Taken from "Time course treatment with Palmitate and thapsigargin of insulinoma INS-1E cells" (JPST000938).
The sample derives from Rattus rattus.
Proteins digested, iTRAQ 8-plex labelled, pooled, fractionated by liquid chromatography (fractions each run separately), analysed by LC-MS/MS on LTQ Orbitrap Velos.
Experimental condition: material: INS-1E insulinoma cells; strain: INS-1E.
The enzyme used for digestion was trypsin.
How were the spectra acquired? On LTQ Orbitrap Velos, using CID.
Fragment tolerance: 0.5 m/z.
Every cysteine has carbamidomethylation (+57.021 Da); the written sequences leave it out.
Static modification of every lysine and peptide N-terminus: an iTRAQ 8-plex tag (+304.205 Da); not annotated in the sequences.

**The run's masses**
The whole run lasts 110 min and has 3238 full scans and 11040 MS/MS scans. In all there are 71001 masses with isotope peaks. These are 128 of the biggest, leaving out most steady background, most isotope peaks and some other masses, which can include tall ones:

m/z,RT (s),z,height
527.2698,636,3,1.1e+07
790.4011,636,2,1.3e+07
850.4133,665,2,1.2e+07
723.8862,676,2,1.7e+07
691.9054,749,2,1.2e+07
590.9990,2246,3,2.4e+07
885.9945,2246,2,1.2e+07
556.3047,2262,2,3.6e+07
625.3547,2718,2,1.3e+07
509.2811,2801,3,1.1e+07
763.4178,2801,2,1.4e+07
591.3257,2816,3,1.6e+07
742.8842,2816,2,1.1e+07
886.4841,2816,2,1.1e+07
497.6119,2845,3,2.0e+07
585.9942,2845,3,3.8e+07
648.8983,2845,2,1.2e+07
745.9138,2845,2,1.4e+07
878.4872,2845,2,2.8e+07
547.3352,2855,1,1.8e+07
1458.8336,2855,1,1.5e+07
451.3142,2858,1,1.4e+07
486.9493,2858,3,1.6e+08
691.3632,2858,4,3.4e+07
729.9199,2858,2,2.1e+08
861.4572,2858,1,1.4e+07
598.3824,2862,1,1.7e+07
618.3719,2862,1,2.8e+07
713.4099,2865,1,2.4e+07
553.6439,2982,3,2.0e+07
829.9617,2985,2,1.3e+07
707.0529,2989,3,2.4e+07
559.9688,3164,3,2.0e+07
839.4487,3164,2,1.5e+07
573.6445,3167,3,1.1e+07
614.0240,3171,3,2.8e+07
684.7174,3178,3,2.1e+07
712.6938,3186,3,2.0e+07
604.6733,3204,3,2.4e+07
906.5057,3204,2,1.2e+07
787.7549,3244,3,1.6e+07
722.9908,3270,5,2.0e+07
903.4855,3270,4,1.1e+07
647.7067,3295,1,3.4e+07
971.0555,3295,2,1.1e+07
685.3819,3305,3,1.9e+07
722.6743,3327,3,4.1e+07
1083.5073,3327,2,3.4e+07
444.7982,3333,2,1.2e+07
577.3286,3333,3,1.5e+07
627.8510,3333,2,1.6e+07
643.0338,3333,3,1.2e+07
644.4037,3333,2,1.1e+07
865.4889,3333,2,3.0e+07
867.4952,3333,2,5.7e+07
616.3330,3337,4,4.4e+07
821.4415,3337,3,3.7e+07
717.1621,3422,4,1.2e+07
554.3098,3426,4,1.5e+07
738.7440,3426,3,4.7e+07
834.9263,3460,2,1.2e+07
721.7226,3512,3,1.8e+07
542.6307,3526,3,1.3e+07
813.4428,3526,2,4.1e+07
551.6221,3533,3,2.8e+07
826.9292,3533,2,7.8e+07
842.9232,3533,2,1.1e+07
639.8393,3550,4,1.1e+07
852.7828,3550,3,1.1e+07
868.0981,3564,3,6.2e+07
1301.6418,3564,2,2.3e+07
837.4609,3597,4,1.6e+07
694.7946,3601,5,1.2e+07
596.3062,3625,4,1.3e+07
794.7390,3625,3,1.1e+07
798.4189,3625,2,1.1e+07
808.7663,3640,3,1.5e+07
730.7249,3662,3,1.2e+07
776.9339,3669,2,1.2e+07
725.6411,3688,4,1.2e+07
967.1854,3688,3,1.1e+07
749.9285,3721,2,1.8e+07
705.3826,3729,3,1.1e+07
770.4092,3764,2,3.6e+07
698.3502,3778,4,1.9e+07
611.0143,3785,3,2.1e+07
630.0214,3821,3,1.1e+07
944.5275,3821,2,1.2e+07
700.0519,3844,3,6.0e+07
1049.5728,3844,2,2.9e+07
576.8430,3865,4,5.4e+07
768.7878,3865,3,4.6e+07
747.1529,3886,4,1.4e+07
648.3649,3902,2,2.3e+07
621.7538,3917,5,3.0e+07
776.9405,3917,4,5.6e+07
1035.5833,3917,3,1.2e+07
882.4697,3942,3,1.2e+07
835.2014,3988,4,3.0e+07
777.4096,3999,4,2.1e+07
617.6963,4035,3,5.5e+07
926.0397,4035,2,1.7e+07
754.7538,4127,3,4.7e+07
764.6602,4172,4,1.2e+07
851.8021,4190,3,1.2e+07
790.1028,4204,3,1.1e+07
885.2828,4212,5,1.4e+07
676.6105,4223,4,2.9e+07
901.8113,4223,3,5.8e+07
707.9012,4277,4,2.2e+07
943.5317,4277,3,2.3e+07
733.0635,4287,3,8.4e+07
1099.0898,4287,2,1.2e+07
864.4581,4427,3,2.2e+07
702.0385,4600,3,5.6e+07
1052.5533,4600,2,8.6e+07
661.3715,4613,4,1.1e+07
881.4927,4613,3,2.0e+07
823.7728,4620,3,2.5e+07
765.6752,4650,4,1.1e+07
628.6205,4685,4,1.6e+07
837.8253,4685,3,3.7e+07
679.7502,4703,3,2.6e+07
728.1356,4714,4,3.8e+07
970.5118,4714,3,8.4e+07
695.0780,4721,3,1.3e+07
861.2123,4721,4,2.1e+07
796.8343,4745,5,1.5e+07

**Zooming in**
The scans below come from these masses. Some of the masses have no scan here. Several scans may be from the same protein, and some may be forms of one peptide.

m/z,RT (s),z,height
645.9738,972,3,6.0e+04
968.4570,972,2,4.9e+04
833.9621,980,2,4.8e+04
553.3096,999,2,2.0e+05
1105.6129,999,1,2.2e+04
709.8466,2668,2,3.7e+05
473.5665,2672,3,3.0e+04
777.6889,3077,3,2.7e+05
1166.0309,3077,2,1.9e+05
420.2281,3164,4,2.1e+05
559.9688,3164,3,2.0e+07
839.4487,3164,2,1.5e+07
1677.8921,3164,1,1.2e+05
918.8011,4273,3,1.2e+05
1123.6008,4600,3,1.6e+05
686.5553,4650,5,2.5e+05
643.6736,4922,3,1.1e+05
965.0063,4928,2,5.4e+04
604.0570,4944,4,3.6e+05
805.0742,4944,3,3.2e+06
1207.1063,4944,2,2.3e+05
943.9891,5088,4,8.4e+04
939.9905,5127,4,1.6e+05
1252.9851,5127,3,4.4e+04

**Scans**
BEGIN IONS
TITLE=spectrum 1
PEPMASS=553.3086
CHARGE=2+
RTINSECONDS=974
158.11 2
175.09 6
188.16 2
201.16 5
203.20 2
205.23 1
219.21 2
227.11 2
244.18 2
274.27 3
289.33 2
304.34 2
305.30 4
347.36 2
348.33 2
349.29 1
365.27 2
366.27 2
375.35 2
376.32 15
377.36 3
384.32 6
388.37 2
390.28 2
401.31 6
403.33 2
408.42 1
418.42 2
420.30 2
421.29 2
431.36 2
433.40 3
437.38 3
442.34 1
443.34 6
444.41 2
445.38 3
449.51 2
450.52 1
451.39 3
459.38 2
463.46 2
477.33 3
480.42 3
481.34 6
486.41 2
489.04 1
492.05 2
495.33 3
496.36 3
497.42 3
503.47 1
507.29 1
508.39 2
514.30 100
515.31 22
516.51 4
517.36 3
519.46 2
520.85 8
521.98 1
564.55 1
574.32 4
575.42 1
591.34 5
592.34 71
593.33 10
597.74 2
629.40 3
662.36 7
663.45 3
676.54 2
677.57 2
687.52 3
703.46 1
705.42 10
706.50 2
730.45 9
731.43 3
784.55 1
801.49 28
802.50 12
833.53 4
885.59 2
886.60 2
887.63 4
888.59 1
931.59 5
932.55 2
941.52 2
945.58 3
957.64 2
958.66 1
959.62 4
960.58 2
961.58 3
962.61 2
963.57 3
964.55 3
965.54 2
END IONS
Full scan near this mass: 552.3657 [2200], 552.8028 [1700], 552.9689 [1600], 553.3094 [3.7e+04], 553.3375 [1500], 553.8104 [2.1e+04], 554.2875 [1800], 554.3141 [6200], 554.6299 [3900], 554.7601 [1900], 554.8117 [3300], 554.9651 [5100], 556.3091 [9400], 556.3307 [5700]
Match: ATDLPER 99%
From: SPT6 homolog, histone chaperone and transcription elongation factor (Supt6h, F1LR36, Rattus norvegicus)
Annotated peaks:
514.30 → y4
592.34 → b3
515.31 → y4 isotope
376.32 → b1
802.50 → b5
593.33 → b3 isotope
705.42 → b4
730.45 → y6
401.31 → y3
175.09 → y1
384.32 → y3-NH3
931.59 → b6
574.32 → b3-H2O
731.43 → y6 isotope
477.33 → b2
629.40 → y5
496.36 → y4-H2O
687.52 → b4-H2O
377.36 → b1 isotope
706.50 → b4 isotope
304.34 → y2
932.55 → b6 isotope
575.42 → b3-H2O isotope

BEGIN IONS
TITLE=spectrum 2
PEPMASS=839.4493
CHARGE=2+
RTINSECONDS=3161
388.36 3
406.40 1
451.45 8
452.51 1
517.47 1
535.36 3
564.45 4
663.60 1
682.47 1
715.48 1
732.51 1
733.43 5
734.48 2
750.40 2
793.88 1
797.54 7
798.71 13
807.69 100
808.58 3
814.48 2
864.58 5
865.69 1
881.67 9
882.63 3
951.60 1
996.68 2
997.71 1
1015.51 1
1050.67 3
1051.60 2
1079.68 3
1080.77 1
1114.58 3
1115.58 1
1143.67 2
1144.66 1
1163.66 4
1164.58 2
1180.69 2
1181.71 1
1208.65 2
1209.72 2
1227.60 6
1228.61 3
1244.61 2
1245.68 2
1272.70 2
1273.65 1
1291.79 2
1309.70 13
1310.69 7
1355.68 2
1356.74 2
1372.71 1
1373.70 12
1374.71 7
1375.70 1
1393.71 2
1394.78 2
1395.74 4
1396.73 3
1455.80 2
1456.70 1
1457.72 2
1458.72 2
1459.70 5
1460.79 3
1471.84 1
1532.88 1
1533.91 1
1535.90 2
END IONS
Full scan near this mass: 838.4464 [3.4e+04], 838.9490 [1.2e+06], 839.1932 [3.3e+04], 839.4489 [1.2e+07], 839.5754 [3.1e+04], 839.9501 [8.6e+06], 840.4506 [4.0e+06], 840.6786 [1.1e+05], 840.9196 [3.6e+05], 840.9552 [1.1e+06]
Match: TEM(ox)DW(diox)VLK 40% or something unlisted 60%
From: Heterogeneous nuclear ribonucleoprotein F (Hnrnpf, Q794E4, Rattus norvegicus), if the peptide is right
Annotated peaks:
881.67 → y4
451.45 → y1
797.54 → b4
1227.60 → b7
864.58 → y4-NH3
564.45 → y2
535.36 → b2
1114.58 → b6
1228.61 → b7 isotope
882.63 → y4 isotope
1115.58 → b6 isotope
865.69 → y4-NH3 isotope
452.51 → y1 isotope

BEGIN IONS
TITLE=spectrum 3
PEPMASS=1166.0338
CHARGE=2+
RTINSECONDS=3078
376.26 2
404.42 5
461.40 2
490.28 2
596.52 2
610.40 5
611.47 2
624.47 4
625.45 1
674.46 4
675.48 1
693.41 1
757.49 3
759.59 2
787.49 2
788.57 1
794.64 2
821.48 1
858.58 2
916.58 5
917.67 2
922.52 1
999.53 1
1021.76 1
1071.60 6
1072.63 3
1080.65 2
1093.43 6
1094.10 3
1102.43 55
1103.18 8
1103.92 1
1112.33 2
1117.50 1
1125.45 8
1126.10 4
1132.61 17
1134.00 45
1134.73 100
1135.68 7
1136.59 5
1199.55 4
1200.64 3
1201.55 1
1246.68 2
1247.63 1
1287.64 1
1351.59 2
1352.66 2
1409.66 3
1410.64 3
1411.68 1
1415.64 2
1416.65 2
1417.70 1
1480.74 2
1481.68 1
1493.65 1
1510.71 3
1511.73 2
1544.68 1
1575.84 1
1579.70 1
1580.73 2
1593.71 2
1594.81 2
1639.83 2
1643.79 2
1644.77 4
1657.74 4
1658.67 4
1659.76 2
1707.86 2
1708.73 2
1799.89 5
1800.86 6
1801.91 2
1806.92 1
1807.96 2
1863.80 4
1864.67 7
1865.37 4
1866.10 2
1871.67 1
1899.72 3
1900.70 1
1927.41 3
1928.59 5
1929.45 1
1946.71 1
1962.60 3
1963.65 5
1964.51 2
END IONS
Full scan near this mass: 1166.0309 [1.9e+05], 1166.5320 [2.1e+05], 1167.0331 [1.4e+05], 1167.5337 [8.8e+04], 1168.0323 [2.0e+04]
Match: VGYYETDNYTM(ox)PSPAM(ox)R 90%
From: Fatty-acid amide hydrolase 1 (Faah, P97612, Rattus norvegicus)
Annotated peaks:
1132.61 → b7
404.42 → b1
916.58 → b5
674.46 → y6
1657.74 → b11
1199.55 → y10
1658.67 → b11 isotope
624.47 → b3
1200.64 → y10 isotope
1510.71 → b10
1410.64 → b9 isotope
1409.66 → b9
1416.65 → y12 isotope
1415.64 → y12
490.28 → y4
787.49 → b4
1639.83 → b11-H2O
596.52 → a3
1246.68 → b8
917.67 → b5 isotope
1511.73 → b10 isotope
675.48 → y6 isotope
1247.63 → b8 isotope
788.57 → b4 isotope
625.45 → b3 isotope
821.48 → y7

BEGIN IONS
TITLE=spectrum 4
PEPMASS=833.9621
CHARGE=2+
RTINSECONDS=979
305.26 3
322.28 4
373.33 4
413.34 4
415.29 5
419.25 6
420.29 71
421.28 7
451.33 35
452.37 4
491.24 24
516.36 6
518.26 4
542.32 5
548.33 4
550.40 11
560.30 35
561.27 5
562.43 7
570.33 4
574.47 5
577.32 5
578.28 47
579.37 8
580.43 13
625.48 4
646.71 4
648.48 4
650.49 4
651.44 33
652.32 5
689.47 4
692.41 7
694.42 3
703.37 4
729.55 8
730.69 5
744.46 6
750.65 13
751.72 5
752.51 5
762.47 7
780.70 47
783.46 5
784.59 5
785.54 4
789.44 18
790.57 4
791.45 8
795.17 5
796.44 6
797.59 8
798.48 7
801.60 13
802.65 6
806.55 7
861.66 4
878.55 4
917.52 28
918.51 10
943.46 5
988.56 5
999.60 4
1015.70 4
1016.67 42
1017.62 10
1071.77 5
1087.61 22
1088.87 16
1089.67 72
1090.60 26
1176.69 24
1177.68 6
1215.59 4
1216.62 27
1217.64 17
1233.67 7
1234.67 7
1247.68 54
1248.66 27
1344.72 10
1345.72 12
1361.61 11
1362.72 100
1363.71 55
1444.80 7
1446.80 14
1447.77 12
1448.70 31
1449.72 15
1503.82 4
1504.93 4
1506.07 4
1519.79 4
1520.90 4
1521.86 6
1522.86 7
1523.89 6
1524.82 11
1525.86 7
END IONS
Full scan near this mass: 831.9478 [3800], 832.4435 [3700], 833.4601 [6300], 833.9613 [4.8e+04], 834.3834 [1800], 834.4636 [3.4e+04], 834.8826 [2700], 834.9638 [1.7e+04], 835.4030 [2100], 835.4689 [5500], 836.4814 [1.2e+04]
Match: DASPNQVAEK 99%
From: ER membrane protein complex subunit 8 (Emc8, Q5FVL2, Rattus norvegicus)
Annotated peaks:
1089.67 → y7
420.29 → b1
1247.68 → y9
578.28 → b3
1016.67 → b7
451.33 → y1
560.30 → b3-H2O
651.44 → y3
917.52 → b6
1248.66 → y9 isotope
1216.62 → b9
1090.60 → y7 isotope
491.24 → b2
1176.69 → y8
1087.61 → b8
789.44 → b5
1217.64 → b9 isotope
750.65 → y4
580.43 → y2
550.40 → a3
1017.62 → b7 isotope
918.51 → b6 isotope
579.37 → b3 isotope
421.28 → b1 isotope
562.43 → y2-H2O
1177.68 → y8 isotope
652.32 → y3 isotope
561.27 → b3-H2O isotope
988.56 → a7
751.72 → y4 isotope
878.55 → y5
999.60 → b7-NH3
790.57 → b5 isotope
452.37 → y1 isotope

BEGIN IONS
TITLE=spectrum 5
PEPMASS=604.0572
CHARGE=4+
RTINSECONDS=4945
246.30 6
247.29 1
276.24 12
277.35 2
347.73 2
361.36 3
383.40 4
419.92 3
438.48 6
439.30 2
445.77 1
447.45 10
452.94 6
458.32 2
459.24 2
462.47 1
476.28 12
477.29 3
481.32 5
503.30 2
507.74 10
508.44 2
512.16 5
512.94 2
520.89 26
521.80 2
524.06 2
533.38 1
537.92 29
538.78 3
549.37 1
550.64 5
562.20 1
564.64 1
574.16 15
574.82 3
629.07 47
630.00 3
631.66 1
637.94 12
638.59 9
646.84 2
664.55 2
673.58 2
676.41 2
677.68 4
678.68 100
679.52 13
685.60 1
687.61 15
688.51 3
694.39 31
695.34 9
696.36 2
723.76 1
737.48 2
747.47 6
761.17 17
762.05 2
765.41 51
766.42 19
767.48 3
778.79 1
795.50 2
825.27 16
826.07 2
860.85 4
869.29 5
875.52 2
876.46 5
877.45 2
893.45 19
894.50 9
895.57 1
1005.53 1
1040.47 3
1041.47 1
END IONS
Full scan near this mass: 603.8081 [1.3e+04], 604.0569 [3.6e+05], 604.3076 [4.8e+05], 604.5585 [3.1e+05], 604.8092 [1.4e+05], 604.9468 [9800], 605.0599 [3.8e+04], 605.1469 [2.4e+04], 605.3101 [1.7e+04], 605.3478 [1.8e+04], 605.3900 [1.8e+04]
Match: FSDHVALLSVFQAW(diox)DDAR 90%
From: ATP-dependent RNA helicase A (Dhx9, A0A8I6ABZ7, Rattus norvegicus)
Annotated peaks:
678.68 → b10-H2O^2
765.41 → y6
629.07 → b9-H2O^2
694.39 → y5
537.92 → b7^2
520.89 → y8^2
766.42 → y6 isotope
893.45 → y7
761.17 → b11^2
825.27 → b12^2
687.61 → b10^2
476.28 → y4
637.94 → b9^2
447.45 → y7^2
894.50 → y7 isotope
695.34 → y5 isotope
246.30 → y2
747.47 → y6-H2O
481.32 → b6^2
876.46 → y7-NH3
383.40 → y6^2
361.36 → y3
1040.47 → y8
477.29 → y4 isotope
459.24 → y4-NH3
676.41 → y5-H2O
347.73 → y5^2
877.45 → y7-NH3 isotope
1041.47 → y8 isotope

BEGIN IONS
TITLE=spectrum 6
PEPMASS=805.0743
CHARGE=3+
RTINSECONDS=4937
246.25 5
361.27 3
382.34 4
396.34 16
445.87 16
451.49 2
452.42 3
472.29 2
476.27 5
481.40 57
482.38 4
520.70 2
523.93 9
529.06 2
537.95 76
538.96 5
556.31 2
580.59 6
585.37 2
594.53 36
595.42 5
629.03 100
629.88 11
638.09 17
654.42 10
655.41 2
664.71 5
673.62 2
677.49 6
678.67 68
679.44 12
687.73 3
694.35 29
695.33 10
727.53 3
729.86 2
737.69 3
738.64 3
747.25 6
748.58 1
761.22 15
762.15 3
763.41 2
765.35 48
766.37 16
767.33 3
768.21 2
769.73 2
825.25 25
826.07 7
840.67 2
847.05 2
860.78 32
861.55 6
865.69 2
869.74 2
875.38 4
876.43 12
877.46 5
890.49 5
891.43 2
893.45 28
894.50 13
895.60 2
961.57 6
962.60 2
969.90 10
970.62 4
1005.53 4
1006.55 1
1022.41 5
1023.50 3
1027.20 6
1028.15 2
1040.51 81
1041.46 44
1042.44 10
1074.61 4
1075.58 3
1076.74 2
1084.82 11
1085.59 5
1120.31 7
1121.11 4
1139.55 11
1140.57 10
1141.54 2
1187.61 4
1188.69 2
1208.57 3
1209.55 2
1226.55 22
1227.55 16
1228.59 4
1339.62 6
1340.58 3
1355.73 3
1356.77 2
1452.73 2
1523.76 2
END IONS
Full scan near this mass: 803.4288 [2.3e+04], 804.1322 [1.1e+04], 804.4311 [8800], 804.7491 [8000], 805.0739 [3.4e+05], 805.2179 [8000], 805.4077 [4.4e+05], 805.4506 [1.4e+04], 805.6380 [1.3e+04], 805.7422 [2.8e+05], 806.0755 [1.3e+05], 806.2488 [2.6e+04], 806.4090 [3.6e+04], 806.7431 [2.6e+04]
Same neutral mass as scan 5, in a different charge state and at about the same time. Recurring here: that scan's b12^2, y2, y3, y4, y5, y6, y7 and y8.
Match: FSDHVALLSVFQAW(diox)DDAR 90%
From: ATP-dependent RNA helicase A (Dhx9, A0A8I6ABZ7, Rattus norvegicus)
Annotated peaks:
629.03 → b9-H2O^2
1040.51 → y8
537.95 → b7^2
678.67 → b10-H2O^2
481.40 → b6^2
765.35 → y6
1041.46 → y8 isotope
594.53 → b8^2
860.78 → b13^2
694.35 → y5
893.45 → y7
825.25 → b12^2
1226.55 → y10
638.09 → b9^2
1227.55 → y10 isotope
445.87 → b5^2
396.34 → b4^2
766.37 → y6 isotope
761.22 → b11^2
894.50 → y7 isotope
876.43 → y7-NH3
1139.55 → y9
1084.82 → b16^2
695.33 → y5 isotope
654.42 → b3
969.90 → b14^2
1140.57 → y9 isotope
1120.31 → b17^2
1339.62 → y11
1027.20 → b15^2
961.57 → b6
890.49 → b5
877.46 → y7-NH3 isotope
1022.41 → y8-H2O
246.25 → y2
476.27 → y4
1187.61 → b8
1074.61 → b7
875.38 → y7-H2O
1340.58 → y11 isotope
1208.57 → y10-H2O
452.42 → b1
361.27 → y3
1188.69 → b8 isotope
962.60 → b6 isotope
655.41 → b3 isotope
763.41 → a4
1523.76 → y13
891.43 → b5 isotope
1452.73 → y12

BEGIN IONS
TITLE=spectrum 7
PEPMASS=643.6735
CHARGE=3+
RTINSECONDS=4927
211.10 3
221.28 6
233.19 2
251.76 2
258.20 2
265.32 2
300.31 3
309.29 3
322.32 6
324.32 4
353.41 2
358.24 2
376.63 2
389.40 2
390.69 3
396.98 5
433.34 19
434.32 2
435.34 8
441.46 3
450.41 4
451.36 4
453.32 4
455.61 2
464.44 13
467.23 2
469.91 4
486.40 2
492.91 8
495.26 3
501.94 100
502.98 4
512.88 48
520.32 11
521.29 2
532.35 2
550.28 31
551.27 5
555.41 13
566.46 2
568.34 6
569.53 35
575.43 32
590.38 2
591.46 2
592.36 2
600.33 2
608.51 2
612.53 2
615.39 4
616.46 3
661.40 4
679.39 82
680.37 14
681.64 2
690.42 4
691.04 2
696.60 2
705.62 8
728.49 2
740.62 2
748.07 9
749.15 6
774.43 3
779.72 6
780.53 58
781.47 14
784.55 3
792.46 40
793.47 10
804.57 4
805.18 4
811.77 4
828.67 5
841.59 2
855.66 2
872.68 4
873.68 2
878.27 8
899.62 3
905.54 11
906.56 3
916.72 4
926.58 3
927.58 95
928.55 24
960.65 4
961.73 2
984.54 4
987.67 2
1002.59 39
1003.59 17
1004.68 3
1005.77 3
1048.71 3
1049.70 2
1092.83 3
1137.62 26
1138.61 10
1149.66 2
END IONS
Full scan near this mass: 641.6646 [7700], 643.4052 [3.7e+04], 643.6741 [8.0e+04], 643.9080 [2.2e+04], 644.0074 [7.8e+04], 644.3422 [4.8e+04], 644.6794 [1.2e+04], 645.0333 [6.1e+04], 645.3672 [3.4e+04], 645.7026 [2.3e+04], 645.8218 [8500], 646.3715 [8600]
Match: QSPYFPLLEDLM(ox)R 99%
From: Calmodulin-regulated spectrin-associated protein 1 (Camsap1, D3Z8E6, Rattus norvegicus)
Annotated peaks:
501.94 → y8^2
927.58 → b5
679.39 → y5
780.53 → b4
512.88 → b6^2
792.46 → y6
1002.59 → y8
569.53 → b7^2
575.43 → y9^2
550.28 → y4
1137.62 → b7
928.55 → b5 isotope
433.34 → b1
1003.59 → y8 isotope
680.37 → y5 isotope
781.47 → b4 isotope
464.44 → b5^2
520.32 → b2
905.54 → y7
793.47 → y6 isotope
1138.61 → b7 isotope
748.07 → b10^2
878.27 → b12^2
435.34 → y3
705.62 → y11^2
551.27 → y4 isotope
453.32 → y7^2
661.40 → y5-H2O
690.42 → b9^2
906.56 → y7 isotope
1149.66 → y9
521.29 → b2 isotope
434.32 → b1 isotope

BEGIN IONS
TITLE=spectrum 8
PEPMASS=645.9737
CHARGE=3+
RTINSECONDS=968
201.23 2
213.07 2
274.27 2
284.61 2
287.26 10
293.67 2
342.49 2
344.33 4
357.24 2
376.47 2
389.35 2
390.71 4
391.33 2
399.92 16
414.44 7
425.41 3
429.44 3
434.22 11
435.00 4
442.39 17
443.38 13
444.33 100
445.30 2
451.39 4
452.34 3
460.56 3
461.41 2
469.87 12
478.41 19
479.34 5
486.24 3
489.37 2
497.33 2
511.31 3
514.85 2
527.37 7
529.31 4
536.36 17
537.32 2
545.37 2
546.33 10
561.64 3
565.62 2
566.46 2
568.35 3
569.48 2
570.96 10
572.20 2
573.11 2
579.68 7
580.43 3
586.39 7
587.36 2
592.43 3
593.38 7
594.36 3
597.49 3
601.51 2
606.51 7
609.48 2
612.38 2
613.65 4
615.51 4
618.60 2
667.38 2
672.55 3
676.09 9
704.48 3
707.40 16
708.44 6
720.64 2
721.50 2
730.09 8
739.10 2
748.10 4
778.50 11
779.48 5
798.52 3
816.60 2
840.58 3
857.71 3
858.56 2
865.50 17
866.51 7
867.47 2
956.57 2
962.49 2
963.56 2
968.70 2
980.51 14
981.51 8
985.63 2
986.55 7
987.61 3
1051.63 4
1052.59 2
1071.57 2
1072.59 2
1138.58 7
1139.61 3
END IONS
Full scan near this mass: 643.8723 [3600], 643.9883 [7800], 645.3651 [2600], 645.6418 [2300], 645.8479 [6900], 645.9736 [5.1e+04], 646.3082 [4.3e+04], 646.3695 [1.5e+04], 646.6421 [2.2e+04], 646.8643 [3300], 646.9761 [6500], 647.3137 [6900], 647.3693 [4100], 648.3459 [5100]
Match: HSGPN(deam)SADSANDGFVR 95%
From: Heterogeneous nuclear ribonucleoprotein F (Hnrnpf, Q794E4, Rattus norvegicus)
Annotated peaks:
478.41 → y4
536.36 → b8^2
865.50 → y8
442.39 → b1
707.40 → y6
399.92 → b5^2
980.51 → y9
469.87 → b7-H2O^2
778.50 → y7
570.96 → b9-H2O^2
676.09 → y13^2
981.51 → y9 isotope
593.38 → y5
1138.58 → y11
586.39 → b3
414.44 → a1
866.51 → y8 isotope
708.44 → y6 isotope
479.34 → y4 isotope
779.48 → y7 isotope
615.51 → b10^2
1051.63 → y10
529.31 → b2
594.36 → y5 isotope
704.48 → y14^2
568.35 → b3-H2O
798.52 → b5
672.55 → b11^2
1139.61 → y11 isotope
511.31 → b2-H2O
587.36 → b3 isotope
1052.59 → y10 isotope
1071.57 → b8

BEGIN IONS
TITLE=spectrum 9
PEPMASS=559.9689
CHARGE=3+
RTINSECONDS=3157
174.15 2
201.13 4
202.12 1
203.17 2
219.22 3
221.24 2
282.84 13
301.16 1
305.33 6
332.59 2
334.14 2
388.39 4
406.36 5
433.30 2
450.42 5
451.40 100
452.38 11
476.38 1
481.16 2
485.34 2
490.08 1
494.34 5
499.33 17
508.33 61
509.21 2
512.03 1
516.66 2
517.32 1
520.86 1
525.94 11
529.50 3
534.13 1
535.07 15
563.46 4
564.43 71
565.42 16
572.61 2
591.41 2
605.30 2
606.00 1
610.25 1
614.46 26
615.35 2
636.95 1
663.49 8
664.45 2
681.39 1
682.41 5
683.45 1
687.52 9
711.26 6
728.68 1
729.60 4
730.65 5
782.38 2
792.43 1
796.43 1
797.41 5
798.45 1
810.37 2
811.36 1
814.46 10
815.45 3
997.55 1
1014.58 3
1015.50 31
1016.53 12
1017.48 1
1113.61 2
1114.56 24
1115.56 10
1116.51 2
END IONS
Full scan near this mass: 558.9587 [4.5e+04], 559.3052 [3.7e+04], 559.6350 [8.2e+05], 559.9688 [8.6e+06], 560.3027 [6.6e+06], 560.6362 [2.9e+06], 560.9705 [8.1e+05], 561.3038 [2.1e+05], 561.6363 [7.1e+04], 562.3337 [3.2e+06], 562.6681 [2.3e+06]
Match: TEM(ox)DW(diox)VLK 90%
From: Heterogeneous nuclear ribonucleoprotein F (Hnrnpf, Q794E4, Rattus norvegicus)
Annotated peaks:
451.40 → y1
564.43 → y2
508.33 → b5^2
1015.50 → b5
614.46 → b7^2
1114.56 → b6
565.42 → y2 isotope
282.84 → y2^2
1016.53 → b5 isotope
452.38 → y1 isotope
1115.56 → b6 isotope
663.49 → y3
406.36 → b1
797.41 → b4
682.41 → b3
563.46 → y6-H2O^2
605.30 → b7-H2O^2
683.45 → b3 isotope
798.45 → b4 isotope

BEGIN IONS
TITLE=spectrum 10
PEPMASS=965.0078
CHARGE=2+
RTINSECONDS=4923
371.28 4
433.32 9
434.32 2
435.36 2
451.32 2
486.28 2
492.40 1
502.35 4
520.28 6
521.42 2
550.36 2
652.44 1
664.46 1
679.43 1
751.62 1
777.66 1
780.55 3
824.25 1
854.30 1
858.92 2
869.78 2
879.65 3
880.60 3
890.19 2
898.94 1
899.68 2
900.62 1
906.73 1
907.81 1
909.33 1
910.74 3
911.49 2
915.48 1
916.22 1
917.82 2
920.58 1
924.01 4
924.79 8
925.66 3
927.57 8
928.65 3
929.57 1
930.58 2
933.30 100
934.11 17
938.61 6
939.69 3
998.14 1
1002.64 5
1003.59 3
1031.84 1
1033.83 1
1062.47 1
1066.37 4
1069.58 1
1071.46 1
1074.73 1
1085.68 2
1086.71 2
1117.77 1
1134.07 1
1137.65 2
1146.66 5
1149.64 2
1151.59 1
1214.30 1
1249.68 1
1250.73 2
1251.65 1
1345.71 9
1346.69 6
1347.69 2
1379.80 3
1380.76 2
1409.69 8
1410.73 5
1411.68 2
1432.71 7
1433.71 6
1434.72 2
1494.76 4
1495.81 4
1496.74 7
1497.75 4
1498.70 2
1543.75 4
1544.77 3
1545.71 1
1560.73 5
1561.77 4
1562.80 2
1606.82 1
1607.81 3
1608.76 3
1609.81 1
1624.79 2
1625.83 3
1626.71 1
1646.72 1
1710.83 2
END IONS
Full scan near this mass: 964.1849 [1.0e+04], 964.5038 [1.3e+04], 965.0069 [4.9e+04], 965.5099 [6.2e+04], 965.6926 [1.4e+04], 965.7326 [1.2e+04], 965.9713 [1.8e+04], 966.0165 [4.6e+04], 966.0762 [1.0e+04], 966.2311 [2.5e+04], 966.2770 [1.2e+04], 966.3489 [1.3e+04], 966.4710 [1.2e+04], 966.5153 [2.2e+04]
Same neutral mass as scan 7, at another charge and at about the same time. Shared peaks include scan 7's b1, b2, b4, b5, y3 and y8.
Match: QSPYFPLLEDLM(ox)R 90%
From: Calmodulin-regulated spectrin-associated protein 1 (Camsap1, D3Z8E6, Rattus norvegicus)
Annotated peaks:
433.32 → b1
927.57 → b5
1409.69 → y11
1496.74 → y12
520.28 → b2
1002.64 → y8
1410.73 → y11 isotope
1494.76 → b10
1497.75 → y12 isotope
502.35 → b2-H2O
1495.81 → b10 isotope
1003.59 → y8 isotope
1607.81 → b11
928.65 → b5 isotope
780.55 → b4
1608.76 → b11 isotope
1379.80 → b9
1250.73 → b8
1380.76 → b9 isotope
435.36 → y3
521.42 → b2 isotope
434.32 → b1 isotope
1251.65 → b8 isotope

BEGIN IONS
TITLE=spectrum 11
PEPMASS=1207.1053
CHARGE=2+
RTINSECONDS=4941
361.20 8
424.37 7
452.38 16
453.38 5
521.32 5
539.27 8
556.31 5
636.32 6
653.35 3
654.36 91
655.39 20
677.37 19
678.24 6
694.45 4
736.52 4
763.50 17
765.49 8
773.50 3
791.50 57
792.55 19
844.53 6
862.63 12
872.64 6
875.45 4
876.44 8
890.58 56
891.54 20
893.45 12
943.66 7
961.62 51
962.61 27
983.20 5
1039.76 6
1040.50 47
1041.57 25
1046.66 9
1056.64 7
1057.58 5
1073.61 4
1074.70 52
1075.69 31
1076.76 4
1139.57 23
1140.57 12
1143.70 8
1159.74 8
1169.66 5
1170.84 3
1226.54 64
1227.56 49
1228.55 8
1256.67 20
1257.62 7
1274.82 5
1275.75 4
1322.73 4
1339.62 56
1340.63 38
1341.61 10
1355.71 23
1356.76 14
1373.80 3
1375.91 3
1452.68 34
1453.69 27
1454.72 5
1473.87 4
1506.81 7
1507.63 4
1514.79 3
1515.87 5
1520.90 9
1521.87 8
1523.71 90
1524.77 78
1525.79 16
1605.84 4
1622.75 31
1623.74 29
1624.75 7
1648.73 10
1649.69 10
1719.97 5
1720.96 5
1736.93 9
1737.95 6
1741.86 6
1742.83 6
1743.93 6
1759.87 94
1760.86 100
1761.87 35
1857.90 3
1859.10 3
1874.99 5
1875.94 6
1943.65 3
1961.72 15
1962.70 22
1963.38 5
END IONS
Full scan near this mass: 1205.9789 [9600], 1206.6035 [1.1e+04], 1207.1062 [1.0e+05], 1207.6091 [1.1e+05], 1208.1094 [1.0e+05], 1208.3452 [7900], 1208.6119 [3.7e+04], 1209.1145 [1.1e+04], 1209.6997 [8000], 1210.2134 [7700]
Same neutral mass as scan 5, at another charge and at about the same time. Shared peaks include scan 5's y3, y5, y6, y7 and y8.
Match: FSDHVALLSVFQAW(diox)DDAR 85% or something unlisted 15%
From: ATP-dependent RNA helicase A (Dhx9, A0A8I6ABZ7, Rattus norvegicus)
Annotated peaks:
1760.86 → y15 isotope
1759.87 → y15
654.36 → b3
1523.71 → y13
1524.77 → y13 isotope
1226.54 → y10
791.50 → b4
1339.62 → y11
890.58 → b5
1074.70 → b7
961.62 → b6
1227.56 → y10 isotope
1040.50 → y8
1340.63 → y11 isotope
1452.68 → y12
1622.75 → y14
1075.69 → b7 isotope
1623.74 → y14 isotope
1453.69 → y12 isotope
962.61 → b6 isotope
1041.57 → y8 isotope
1355.71 → b10-H2O
1139.57 → y9
1962.70 → y17 isotope
891.54 → b5 isotope
655.39 → b3 isotope
1256.67 → b9-H2O
792.55 → b4 isotope
677.37 → y5-NH3
763.50 → a4
452.38 → b1
1961.72 → y17
1356.76 → b10-H2O isotope
862.63 → a5
1140.57 → y9 isotope
893.45 → y7
1649.69 → b12 isotope
1648.73 → b12
1520.90 → b11
1046.66 → a7
539.27 → b2
1159.74 → a8
1521.87 → b11 isotope
876.44 → y7-NH3
765.49 → y6
361.20 → y3
1257.62 → b9-H2O isotope
1056.64 → b7-H2O
1506.81 → y13-NH3
943.66 → b6-H2O
424.37 → a1
872.64 → b5-H2O
1741.86 → y15-H2O
636.32 → b3-H2O
678.24 → y5-NH3 isotope
1875.94 → y16 isotope
1169.66 → b8-H2O
453.38 → b1 isotope
1874.99 → y16
521.32 → b2-H2O
1719.97 → b13
1274.82 → b9
1720.96 → b13 isotope
1057.58 → b7-H2O isotope
1507.63 → y13-NH3 isotope
1605.84 → y14-NH3
694.45 → y5
875.45 → y7-H2O
1322.73 → y11-NH3
1275.75 → b9 isotope
1170.84 → b8-H2O isotope
773.50 → b4-H2O
1373.80 → b10
1857.90 → y16-NH3
1859.10 → y16-NH3 isotope

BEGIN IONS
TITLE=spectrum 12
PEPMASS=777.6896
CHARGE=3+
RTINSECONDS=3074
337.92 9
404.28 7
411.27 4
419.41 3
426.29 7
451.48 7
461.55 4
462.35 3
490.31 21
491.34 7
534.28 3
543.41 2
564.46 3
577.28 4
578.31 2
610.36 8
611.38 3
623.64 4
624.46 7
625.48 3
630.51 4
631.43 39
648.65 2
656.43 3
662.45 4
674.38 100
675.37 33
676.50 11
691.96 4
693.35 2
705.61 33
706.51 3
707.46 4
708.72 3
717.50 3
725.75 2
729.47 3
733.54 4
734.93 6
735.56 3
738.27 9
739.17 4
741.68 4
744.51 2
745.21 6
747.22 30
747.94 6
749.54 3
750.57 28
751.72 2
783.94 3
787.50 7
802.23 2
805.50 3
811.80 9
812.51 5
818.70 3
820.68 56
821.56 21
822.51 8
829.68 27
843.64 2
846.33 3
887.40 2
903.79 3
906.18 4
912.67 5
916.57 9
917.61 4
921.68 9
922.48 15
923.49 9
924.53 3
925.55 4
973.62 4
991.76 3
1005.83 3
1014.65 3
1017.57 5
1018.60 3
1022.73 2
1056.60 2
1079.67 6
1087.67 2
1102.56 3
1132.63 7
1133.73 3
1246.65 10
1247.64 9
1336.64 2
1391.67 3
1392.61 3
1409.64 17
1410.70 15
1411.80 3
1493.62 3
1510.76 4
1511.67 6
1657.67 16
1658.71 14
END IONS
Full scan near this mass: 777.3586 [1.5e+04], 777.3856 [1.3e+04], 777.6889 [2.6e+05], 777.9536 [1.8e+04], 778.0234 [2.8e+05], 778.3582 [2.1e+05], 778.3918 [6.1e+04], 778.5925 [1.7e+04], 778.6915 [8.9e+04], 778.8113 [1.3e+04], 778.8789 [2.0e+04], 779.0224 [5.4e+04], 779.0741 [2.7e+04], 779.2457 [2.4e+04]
Same neutral mass as scan 3, in a different charge state and at about the same time. Shared peaks include that scan's b5, b7, b8, b9, b10, b11, y4 and y6.
Match: VGYYETDNYTM(ox)PSPAM(ox)R 99%
From: Fatty-acid amide hydrolase 1 (Faah, P97612, Rattus norvegicus)
Annotated peaks:
674.38 → y6
820.68 → b11-H2O^2
705.61 → b9^2
675.37 → y6 isotope
747.22 → b10-H2O^2
829.68 → b11^2
490.31 → y4
1409.64 → b9
1657.67 → b11
922.48 → y8
1410.70 → b9 isotope
1658.71 → b11 isotope
1246.65 → b8
923.49 → y8 isotope
916.57 → b5
1247.64 → b8 isotope
921.68 → b13^2
337.92 → y6^2
787.50 → b4
491.34 → y4 isotope
404.28 → b1
624.46 → b3
1132.63 → b7
1017.57 → b6
577.28 → y5
917.61 → b5 isotope
411.27 → y7^2
1510.76 → b10
1133.73 → b7 isotope
625.48 → b3 isotope
1391.67 → b9-H2O
1018.60 → b6 isotope
543.41 → y9^2

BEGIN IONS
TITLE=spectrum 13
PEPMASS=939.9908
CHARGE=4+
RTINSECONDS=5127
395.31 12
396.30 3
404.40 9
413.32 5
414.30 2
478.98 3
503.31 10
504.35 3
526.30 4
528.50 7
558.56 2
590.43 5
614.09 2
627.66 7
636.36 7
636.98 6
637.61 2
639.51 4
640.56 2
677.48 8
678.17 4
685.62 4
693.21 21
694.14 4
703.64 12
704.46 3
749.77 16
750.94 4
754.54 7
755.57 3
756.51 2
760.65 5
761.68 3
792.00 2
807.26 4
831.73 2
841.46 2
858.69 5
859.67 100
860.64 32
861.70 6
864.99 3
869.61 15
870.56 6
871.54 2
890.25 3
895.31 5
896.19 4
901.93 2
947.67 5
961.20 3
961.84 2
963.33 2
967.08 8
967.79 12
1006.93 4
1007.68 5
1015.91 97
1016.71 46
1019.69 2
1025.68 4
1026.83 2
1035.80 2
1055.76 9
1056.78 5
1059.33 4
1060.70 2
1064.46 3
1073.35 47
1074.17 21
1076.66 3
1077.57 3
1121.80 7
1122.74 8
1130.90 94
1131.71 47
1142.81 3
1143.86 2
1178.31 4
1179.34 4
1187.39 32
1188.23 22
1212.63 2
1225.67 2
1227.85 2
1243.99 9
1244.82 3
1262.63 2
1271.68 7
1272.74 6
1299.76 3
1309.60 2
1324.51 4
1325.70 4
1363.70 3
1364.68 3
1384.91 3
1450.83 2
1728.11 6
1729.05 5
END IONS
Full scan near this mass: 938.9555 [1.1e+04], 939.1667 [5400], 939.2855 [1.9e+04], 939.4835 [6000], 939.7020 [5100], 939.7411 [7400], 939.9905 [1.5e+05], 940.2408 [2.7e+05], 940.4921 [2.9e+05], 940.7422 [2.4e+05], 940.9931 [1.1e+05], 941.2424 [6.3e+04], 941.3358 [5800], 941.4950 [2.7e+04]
Match: VVSIGVPVSELLDDPSGPAGSLTSVEFCGGTHLR 99%
From: Alanine--tRNA ligase, cytoplasmic (Aars1, P50475, Rattus norvegicus)
Annotated peaks:
859.67 → b6
1015.91 → y20^2
1130.90 → y22^2
1073.35 → y21^2
1187.39 → y23^2
860.64 → b6 isotope
693.21 → b11^2
749.77 → b12^2
703.64 → b4
503.31 → b2
1055.76 → b8
404.40 → b1
1243.99 → y24^2
967.08 → y19^2
1728.11 → b14
590.43 → b3
1056.78 → b8 isotope
760.65 → b5
1729.05 → b14 isotope
685.62 → b4-H2O
1142.81 → b9
1076.66 → y9
1384.91 → b11
504.35 → b2 isotope
1363.70 → y12
704.46 → b4 isotope
1077.57 → y9 isotope
1262.63 → y11
1143.86 → b9 isotope

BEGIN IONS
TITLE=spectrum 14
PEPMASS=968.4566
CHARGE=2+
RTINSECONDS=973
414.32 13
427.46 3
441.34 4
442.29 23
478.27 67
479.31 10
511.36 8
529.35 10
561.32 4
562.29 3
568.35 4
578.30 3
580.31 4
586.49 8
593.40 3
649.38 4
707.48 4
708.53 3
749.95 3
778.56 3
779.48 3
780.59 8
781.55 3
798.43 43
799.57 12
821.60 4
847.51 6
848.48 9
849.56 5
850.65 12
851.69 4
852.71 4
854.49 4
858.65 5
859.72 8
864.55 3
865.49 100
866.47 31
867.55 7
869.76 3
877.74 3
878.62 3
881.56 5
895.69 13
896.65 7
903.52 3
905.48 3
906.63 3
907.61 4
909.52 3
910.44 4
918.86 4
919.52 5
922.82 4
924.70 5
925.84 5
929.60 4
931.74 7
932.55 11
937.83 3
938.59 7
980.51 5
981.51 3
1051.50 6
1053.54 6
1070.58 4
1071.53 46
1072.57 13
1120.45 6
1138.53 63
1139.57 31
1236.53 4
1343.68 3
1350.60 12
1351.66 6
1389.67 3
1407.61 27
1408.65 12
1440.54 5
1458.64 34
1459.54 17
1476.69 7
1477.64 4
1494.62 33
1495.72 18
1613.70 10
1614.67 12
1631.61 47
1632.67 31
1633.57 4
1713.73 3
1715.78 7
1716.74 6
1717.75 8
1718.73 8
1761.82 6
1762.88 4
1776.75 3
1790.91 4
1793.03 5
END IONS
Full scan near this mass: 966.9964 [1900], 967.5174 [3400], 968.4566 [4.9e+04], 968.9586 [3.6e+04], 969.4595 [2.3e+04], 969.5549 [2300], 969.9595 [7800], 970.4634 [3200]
The same neutral mass as scan 8, at another charge and at about the same time. Recurring here: that scan's b8, y4, y5, y6, y8, y9, y10 and y11.
Match: HSGPN(deam)SADSANDGFVR 99%
From: Heterogeneous nuclear ribonucleoprotein F (Hnrnpf, Q794E4, Rattus norvegicus)
Annotated peaks:
865.49 → y8
478.27 → y4
1138.53 → y11
1071.53 → b8
798.43 → b5
1458.64 → b12
1494.62 → y15
866.47 → y8 isotope
1139.57 → y11 isotope
1407.61 → y14
442.29 → b1
1495.72 → y15 isotope
1459.54 → b12 isotope
414.32 → a1
1072.57 → b8 isotope
1408.65 → y14 isotope
799.57 → b5 isotope
1350.60 → y13
529.35 → b2
479.31 → y4 isotope
848.48 → y8-NH3
586.49 → b3
511.36 → b2-H2O
938.59 → b7-H2O
1476.69 → y15-H2O
1053.54 → b8-H2O
1351.66 → y13 isotope
1120.45 → y11-H2O
1761.82 → b15
1051.50 → y10
847.51 → y8-H2O
980.51 → y9
1440.54 → b12-H2O
849.56 → y8-NH3 isotope
707.48 → y6
568.35 → b3-H2O
1762.88 → b15 isotope
1236.53 → y12-NH3
981.51 → y9 isotope
593.40 → y5
1343.68 → b11
1389.67 → y14-H2O

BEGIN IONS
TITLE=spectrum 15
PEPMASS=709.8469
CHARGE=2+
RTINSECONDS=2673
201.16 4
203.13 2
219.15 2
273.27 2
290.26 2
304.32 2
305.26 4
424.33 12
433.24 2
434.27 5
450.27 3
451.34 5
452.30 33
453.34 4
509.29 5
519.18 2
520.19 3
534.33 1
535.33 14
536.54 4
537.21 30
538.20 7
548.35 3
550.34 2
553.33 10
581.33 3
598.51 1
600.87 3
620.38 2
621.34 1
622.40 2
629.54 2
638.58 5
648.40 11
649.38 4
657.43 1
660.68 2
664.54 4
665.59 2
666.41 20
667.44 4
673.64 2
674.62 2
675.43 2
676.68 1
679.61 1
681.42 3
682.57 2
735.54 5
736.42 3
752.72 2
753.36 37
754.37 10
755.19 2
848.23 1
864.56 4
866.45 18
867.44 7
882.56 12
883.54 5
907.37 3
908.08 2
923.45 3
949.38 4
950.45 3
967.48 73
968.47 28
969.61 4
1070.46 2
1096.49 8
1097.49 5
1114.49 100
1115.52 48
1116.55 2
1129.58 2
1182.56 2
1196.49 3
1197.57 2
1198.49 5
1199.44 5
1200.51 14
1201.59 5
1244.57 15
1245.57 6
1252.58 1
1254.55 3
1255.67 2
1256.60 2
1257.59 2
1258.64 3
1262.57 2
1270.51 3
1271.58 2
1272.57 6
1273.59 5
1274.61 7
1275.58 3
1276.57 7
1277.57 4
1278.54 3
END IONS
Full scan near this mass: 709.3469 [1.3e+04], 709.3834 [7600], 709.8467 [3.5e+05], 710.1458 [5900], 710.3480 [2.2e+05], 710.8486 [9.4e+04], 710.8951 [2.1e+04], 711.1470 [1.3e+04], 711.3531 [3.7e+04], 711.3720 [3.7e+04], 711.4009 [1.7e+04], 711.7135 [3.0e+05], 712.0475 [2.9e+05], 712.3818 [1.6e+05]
Match: FTISESCDR 99%
From: Transducin-like enhancer protein 4 (Tle4, Q07141, Rattus norvegicus)
Annotated peaks:
967.48 → y8
753.36 → y6
452.30 → b1
537.21 → y4
968.47 → y8 isotope
666.41 → b3
866.45 → y7
1244.57 → b8
535.33 → b2-H2O
882.56 → b5
424.33 → a1
648.40 → b3-H2O
553.33 → b2
754.37 → y6 isotope
867.44 → y7 isotope
538.20 → y4 isotope
1245.57 → b8 isotope
735.54 → b4-H2O
883.54 → b5 isotope
864.56 → b5-H2O
649.38 → b3-H2O isotope
667.44 → b3 isotope
453.34 → b1 isotope
949.38 → y8-H2O
520.19 → y4-NH3
736.42 → b4-H2O isotope
450.27 → y3
1129.58 → b7

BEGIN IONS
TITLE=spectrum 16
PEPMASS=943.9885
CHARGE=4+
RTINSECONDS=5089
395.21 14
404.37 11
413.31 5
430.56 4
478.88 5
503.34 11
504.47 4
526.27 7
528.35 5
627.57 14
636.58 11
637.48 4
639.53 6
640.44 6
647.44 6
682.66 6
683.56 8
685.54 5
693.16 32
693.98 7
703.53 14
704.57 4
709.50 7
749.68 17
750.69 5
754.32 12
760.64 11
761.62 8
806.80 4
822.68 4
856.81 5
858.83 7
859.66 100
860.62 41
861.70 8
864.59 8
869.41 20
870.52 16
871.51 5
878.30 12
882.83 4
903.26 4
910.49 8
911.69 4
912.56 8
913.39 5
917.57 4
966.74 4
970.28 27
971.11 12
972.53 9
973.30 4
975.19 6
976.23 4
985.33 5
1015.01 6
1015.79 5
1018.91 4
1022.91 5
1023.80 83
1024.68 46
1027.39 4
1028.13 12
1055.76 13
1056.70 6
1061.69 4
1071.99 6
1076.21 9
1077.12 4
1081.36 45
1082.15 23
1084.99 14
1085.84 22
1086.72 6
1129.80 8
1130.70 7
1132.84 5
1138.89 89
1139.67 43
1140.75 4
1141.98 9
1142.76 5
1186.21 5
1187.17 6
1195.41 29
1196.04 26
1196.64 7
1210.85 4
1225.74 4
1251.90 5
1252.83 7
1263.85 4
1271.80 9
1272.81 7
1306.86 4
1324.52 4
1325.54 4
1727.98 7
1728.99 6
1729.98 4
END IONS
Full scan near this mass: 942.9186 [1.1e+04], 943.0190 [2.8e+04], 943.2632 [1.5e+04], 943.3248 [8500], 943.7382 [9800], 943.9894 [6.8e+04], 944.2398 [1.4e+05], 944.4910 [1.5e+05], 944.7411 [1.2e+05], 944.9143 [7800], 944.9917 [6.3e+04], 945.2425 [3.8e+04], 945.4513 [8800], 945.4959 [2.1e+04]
Compared with scan 13, the neutral mass is about 15.99 Da heavier. Recurring here: scan 13's b2, b4, b5, b6, b8, b11^2, b12^2 and b14. Moved by the same mass, divided by the ion's charge: scan 13's y19^2 to 975.19, y20^2 to 1023.80, y21^2 to 1081.36, y22^2 to 1138.89, y23^2 to 1195.41.
Match: VVSIGVPVSELLDDPSGP(ox)AGSLTSVEFCGGTHLR 60% or VVSIGVPVSELLDDP(ox)SGPAGSLTSVEFCGGTHLR 10% or something unlisted 30%
From: Alanine--tRNA ligase, cytoplasmic (Aars1, P50475, Rattus norvegicus), if the peptide is right
Annotated peaks (best match):
859.66 → b6
1138.89 → y22^2
1023.80 → y20^2
1081.36 → y21^2
860.62 → b6 isotope
693.16 → b11^2
1195.41 → y23^2
749.68 → b12^2
703.53 → b4
1055.76 → b8
404.37 → b1
503.34 → b2
760.64 → b5
636.58 → b10^2
972.53 → y28^3
1271.80 → b10
526.27 → y4
1272.81 → b10 isotope
1727.98 → b14
975.19 → y19^2
1728.99 → b14 isotope
1056.70 → b8 isotope
1251.90 → y24^2
685.54 → b4-H2O
704.57 → b4 isotope
504.47 → b2 isotope

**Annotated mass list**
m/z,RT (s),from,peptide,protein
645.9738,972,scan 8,HSGPN(deam)SADSANDGFVR,Hnrnpf
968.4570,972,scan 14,HSGPN(deam)SADSANDGFVR,Hnrnpf
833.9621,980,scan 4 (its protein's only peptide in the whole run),DASPNQVAEK,Emc8 (rests on one peptide)
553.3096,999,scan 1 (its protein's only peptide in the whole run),ATDLPER,Supt6h (rests on one peptide)
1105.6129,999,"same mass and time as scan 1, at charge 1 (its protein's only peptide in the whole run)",ATDLPER,Supt6h (rests on one peptide)
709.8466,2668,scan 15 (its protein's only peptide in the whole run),FTISESCDR,Tle4 (rests on one peptide)
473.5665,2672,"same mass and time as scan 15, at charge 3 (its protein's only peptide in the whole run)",FTISESCDR,Tle4 (rests on one peptide)
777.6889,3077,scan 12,VGYYETDNYTM(ox)PSPAM(ox)R,Faah
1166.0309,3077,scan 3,VGYYETDNYTM(ox)PSPAM(ox)R,Faah
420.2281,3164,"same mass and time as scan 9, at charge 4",TEM(ox)DW(diox)VLK,Hnrnpf
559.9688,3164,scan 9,TEM(ox)DW(diox)VLK,Hnrnpf
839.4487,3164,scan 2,TEM(ox)DW(diox)VLK (only a guess),"Hnrnpf, if the peptide is right"
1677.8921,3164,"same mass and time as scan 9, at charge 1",TEM(ox)DW(diox)VLK,Hnrnpf
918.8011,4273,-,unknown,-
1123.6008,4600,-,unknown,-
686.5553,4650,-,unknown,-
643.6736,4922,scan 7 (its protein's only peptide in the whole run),QSPYFPLLEDLM(ox)R,Camsap1 (rests on one peptide)
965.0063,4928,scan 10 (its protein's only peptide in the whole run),QSPYFPLLEDLM(ox)R,Camsap1 (rests on one peptide)
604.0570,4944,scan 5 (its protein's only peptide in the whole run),FSDHVALLSVFQAW(diox)DDAR,Dhx9 (rests on one peptide)
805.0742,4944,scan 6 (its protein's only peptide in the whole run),FSDHVALLSVFQAW(diox)DDAR,Dhx9 (rests on one peptide)
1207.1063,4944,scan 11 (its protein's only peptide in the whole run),FSDHVALLSVFQAW(diox)DDAR,Dhx9 (rests on one peptide)
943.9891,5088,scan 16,VVSIGVPVSELLDDPSGP(ox)AGSLTSVEFCGGTHLR (uncertain),"Aars1, if the peptide is right"
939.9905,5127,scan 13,VVSIGVPVSELLDDPSGPAGSLTSVEFCGGTHLR,Aars1
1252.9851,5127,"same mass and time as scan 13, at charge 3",VVSIGVPVSELLDDPSGPAGSLTSVEFCGGTHLR,Aars1

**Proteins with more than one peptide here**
- Scans 8, 9 and 14: 2 peptides of Heterogeneous nuclear ribonucleoprotein F (Hnrnpf, Q794E4, Rattus norvegicus). These scans cover residues 91-114 of its 415 residues. Scan 2 may belong here too.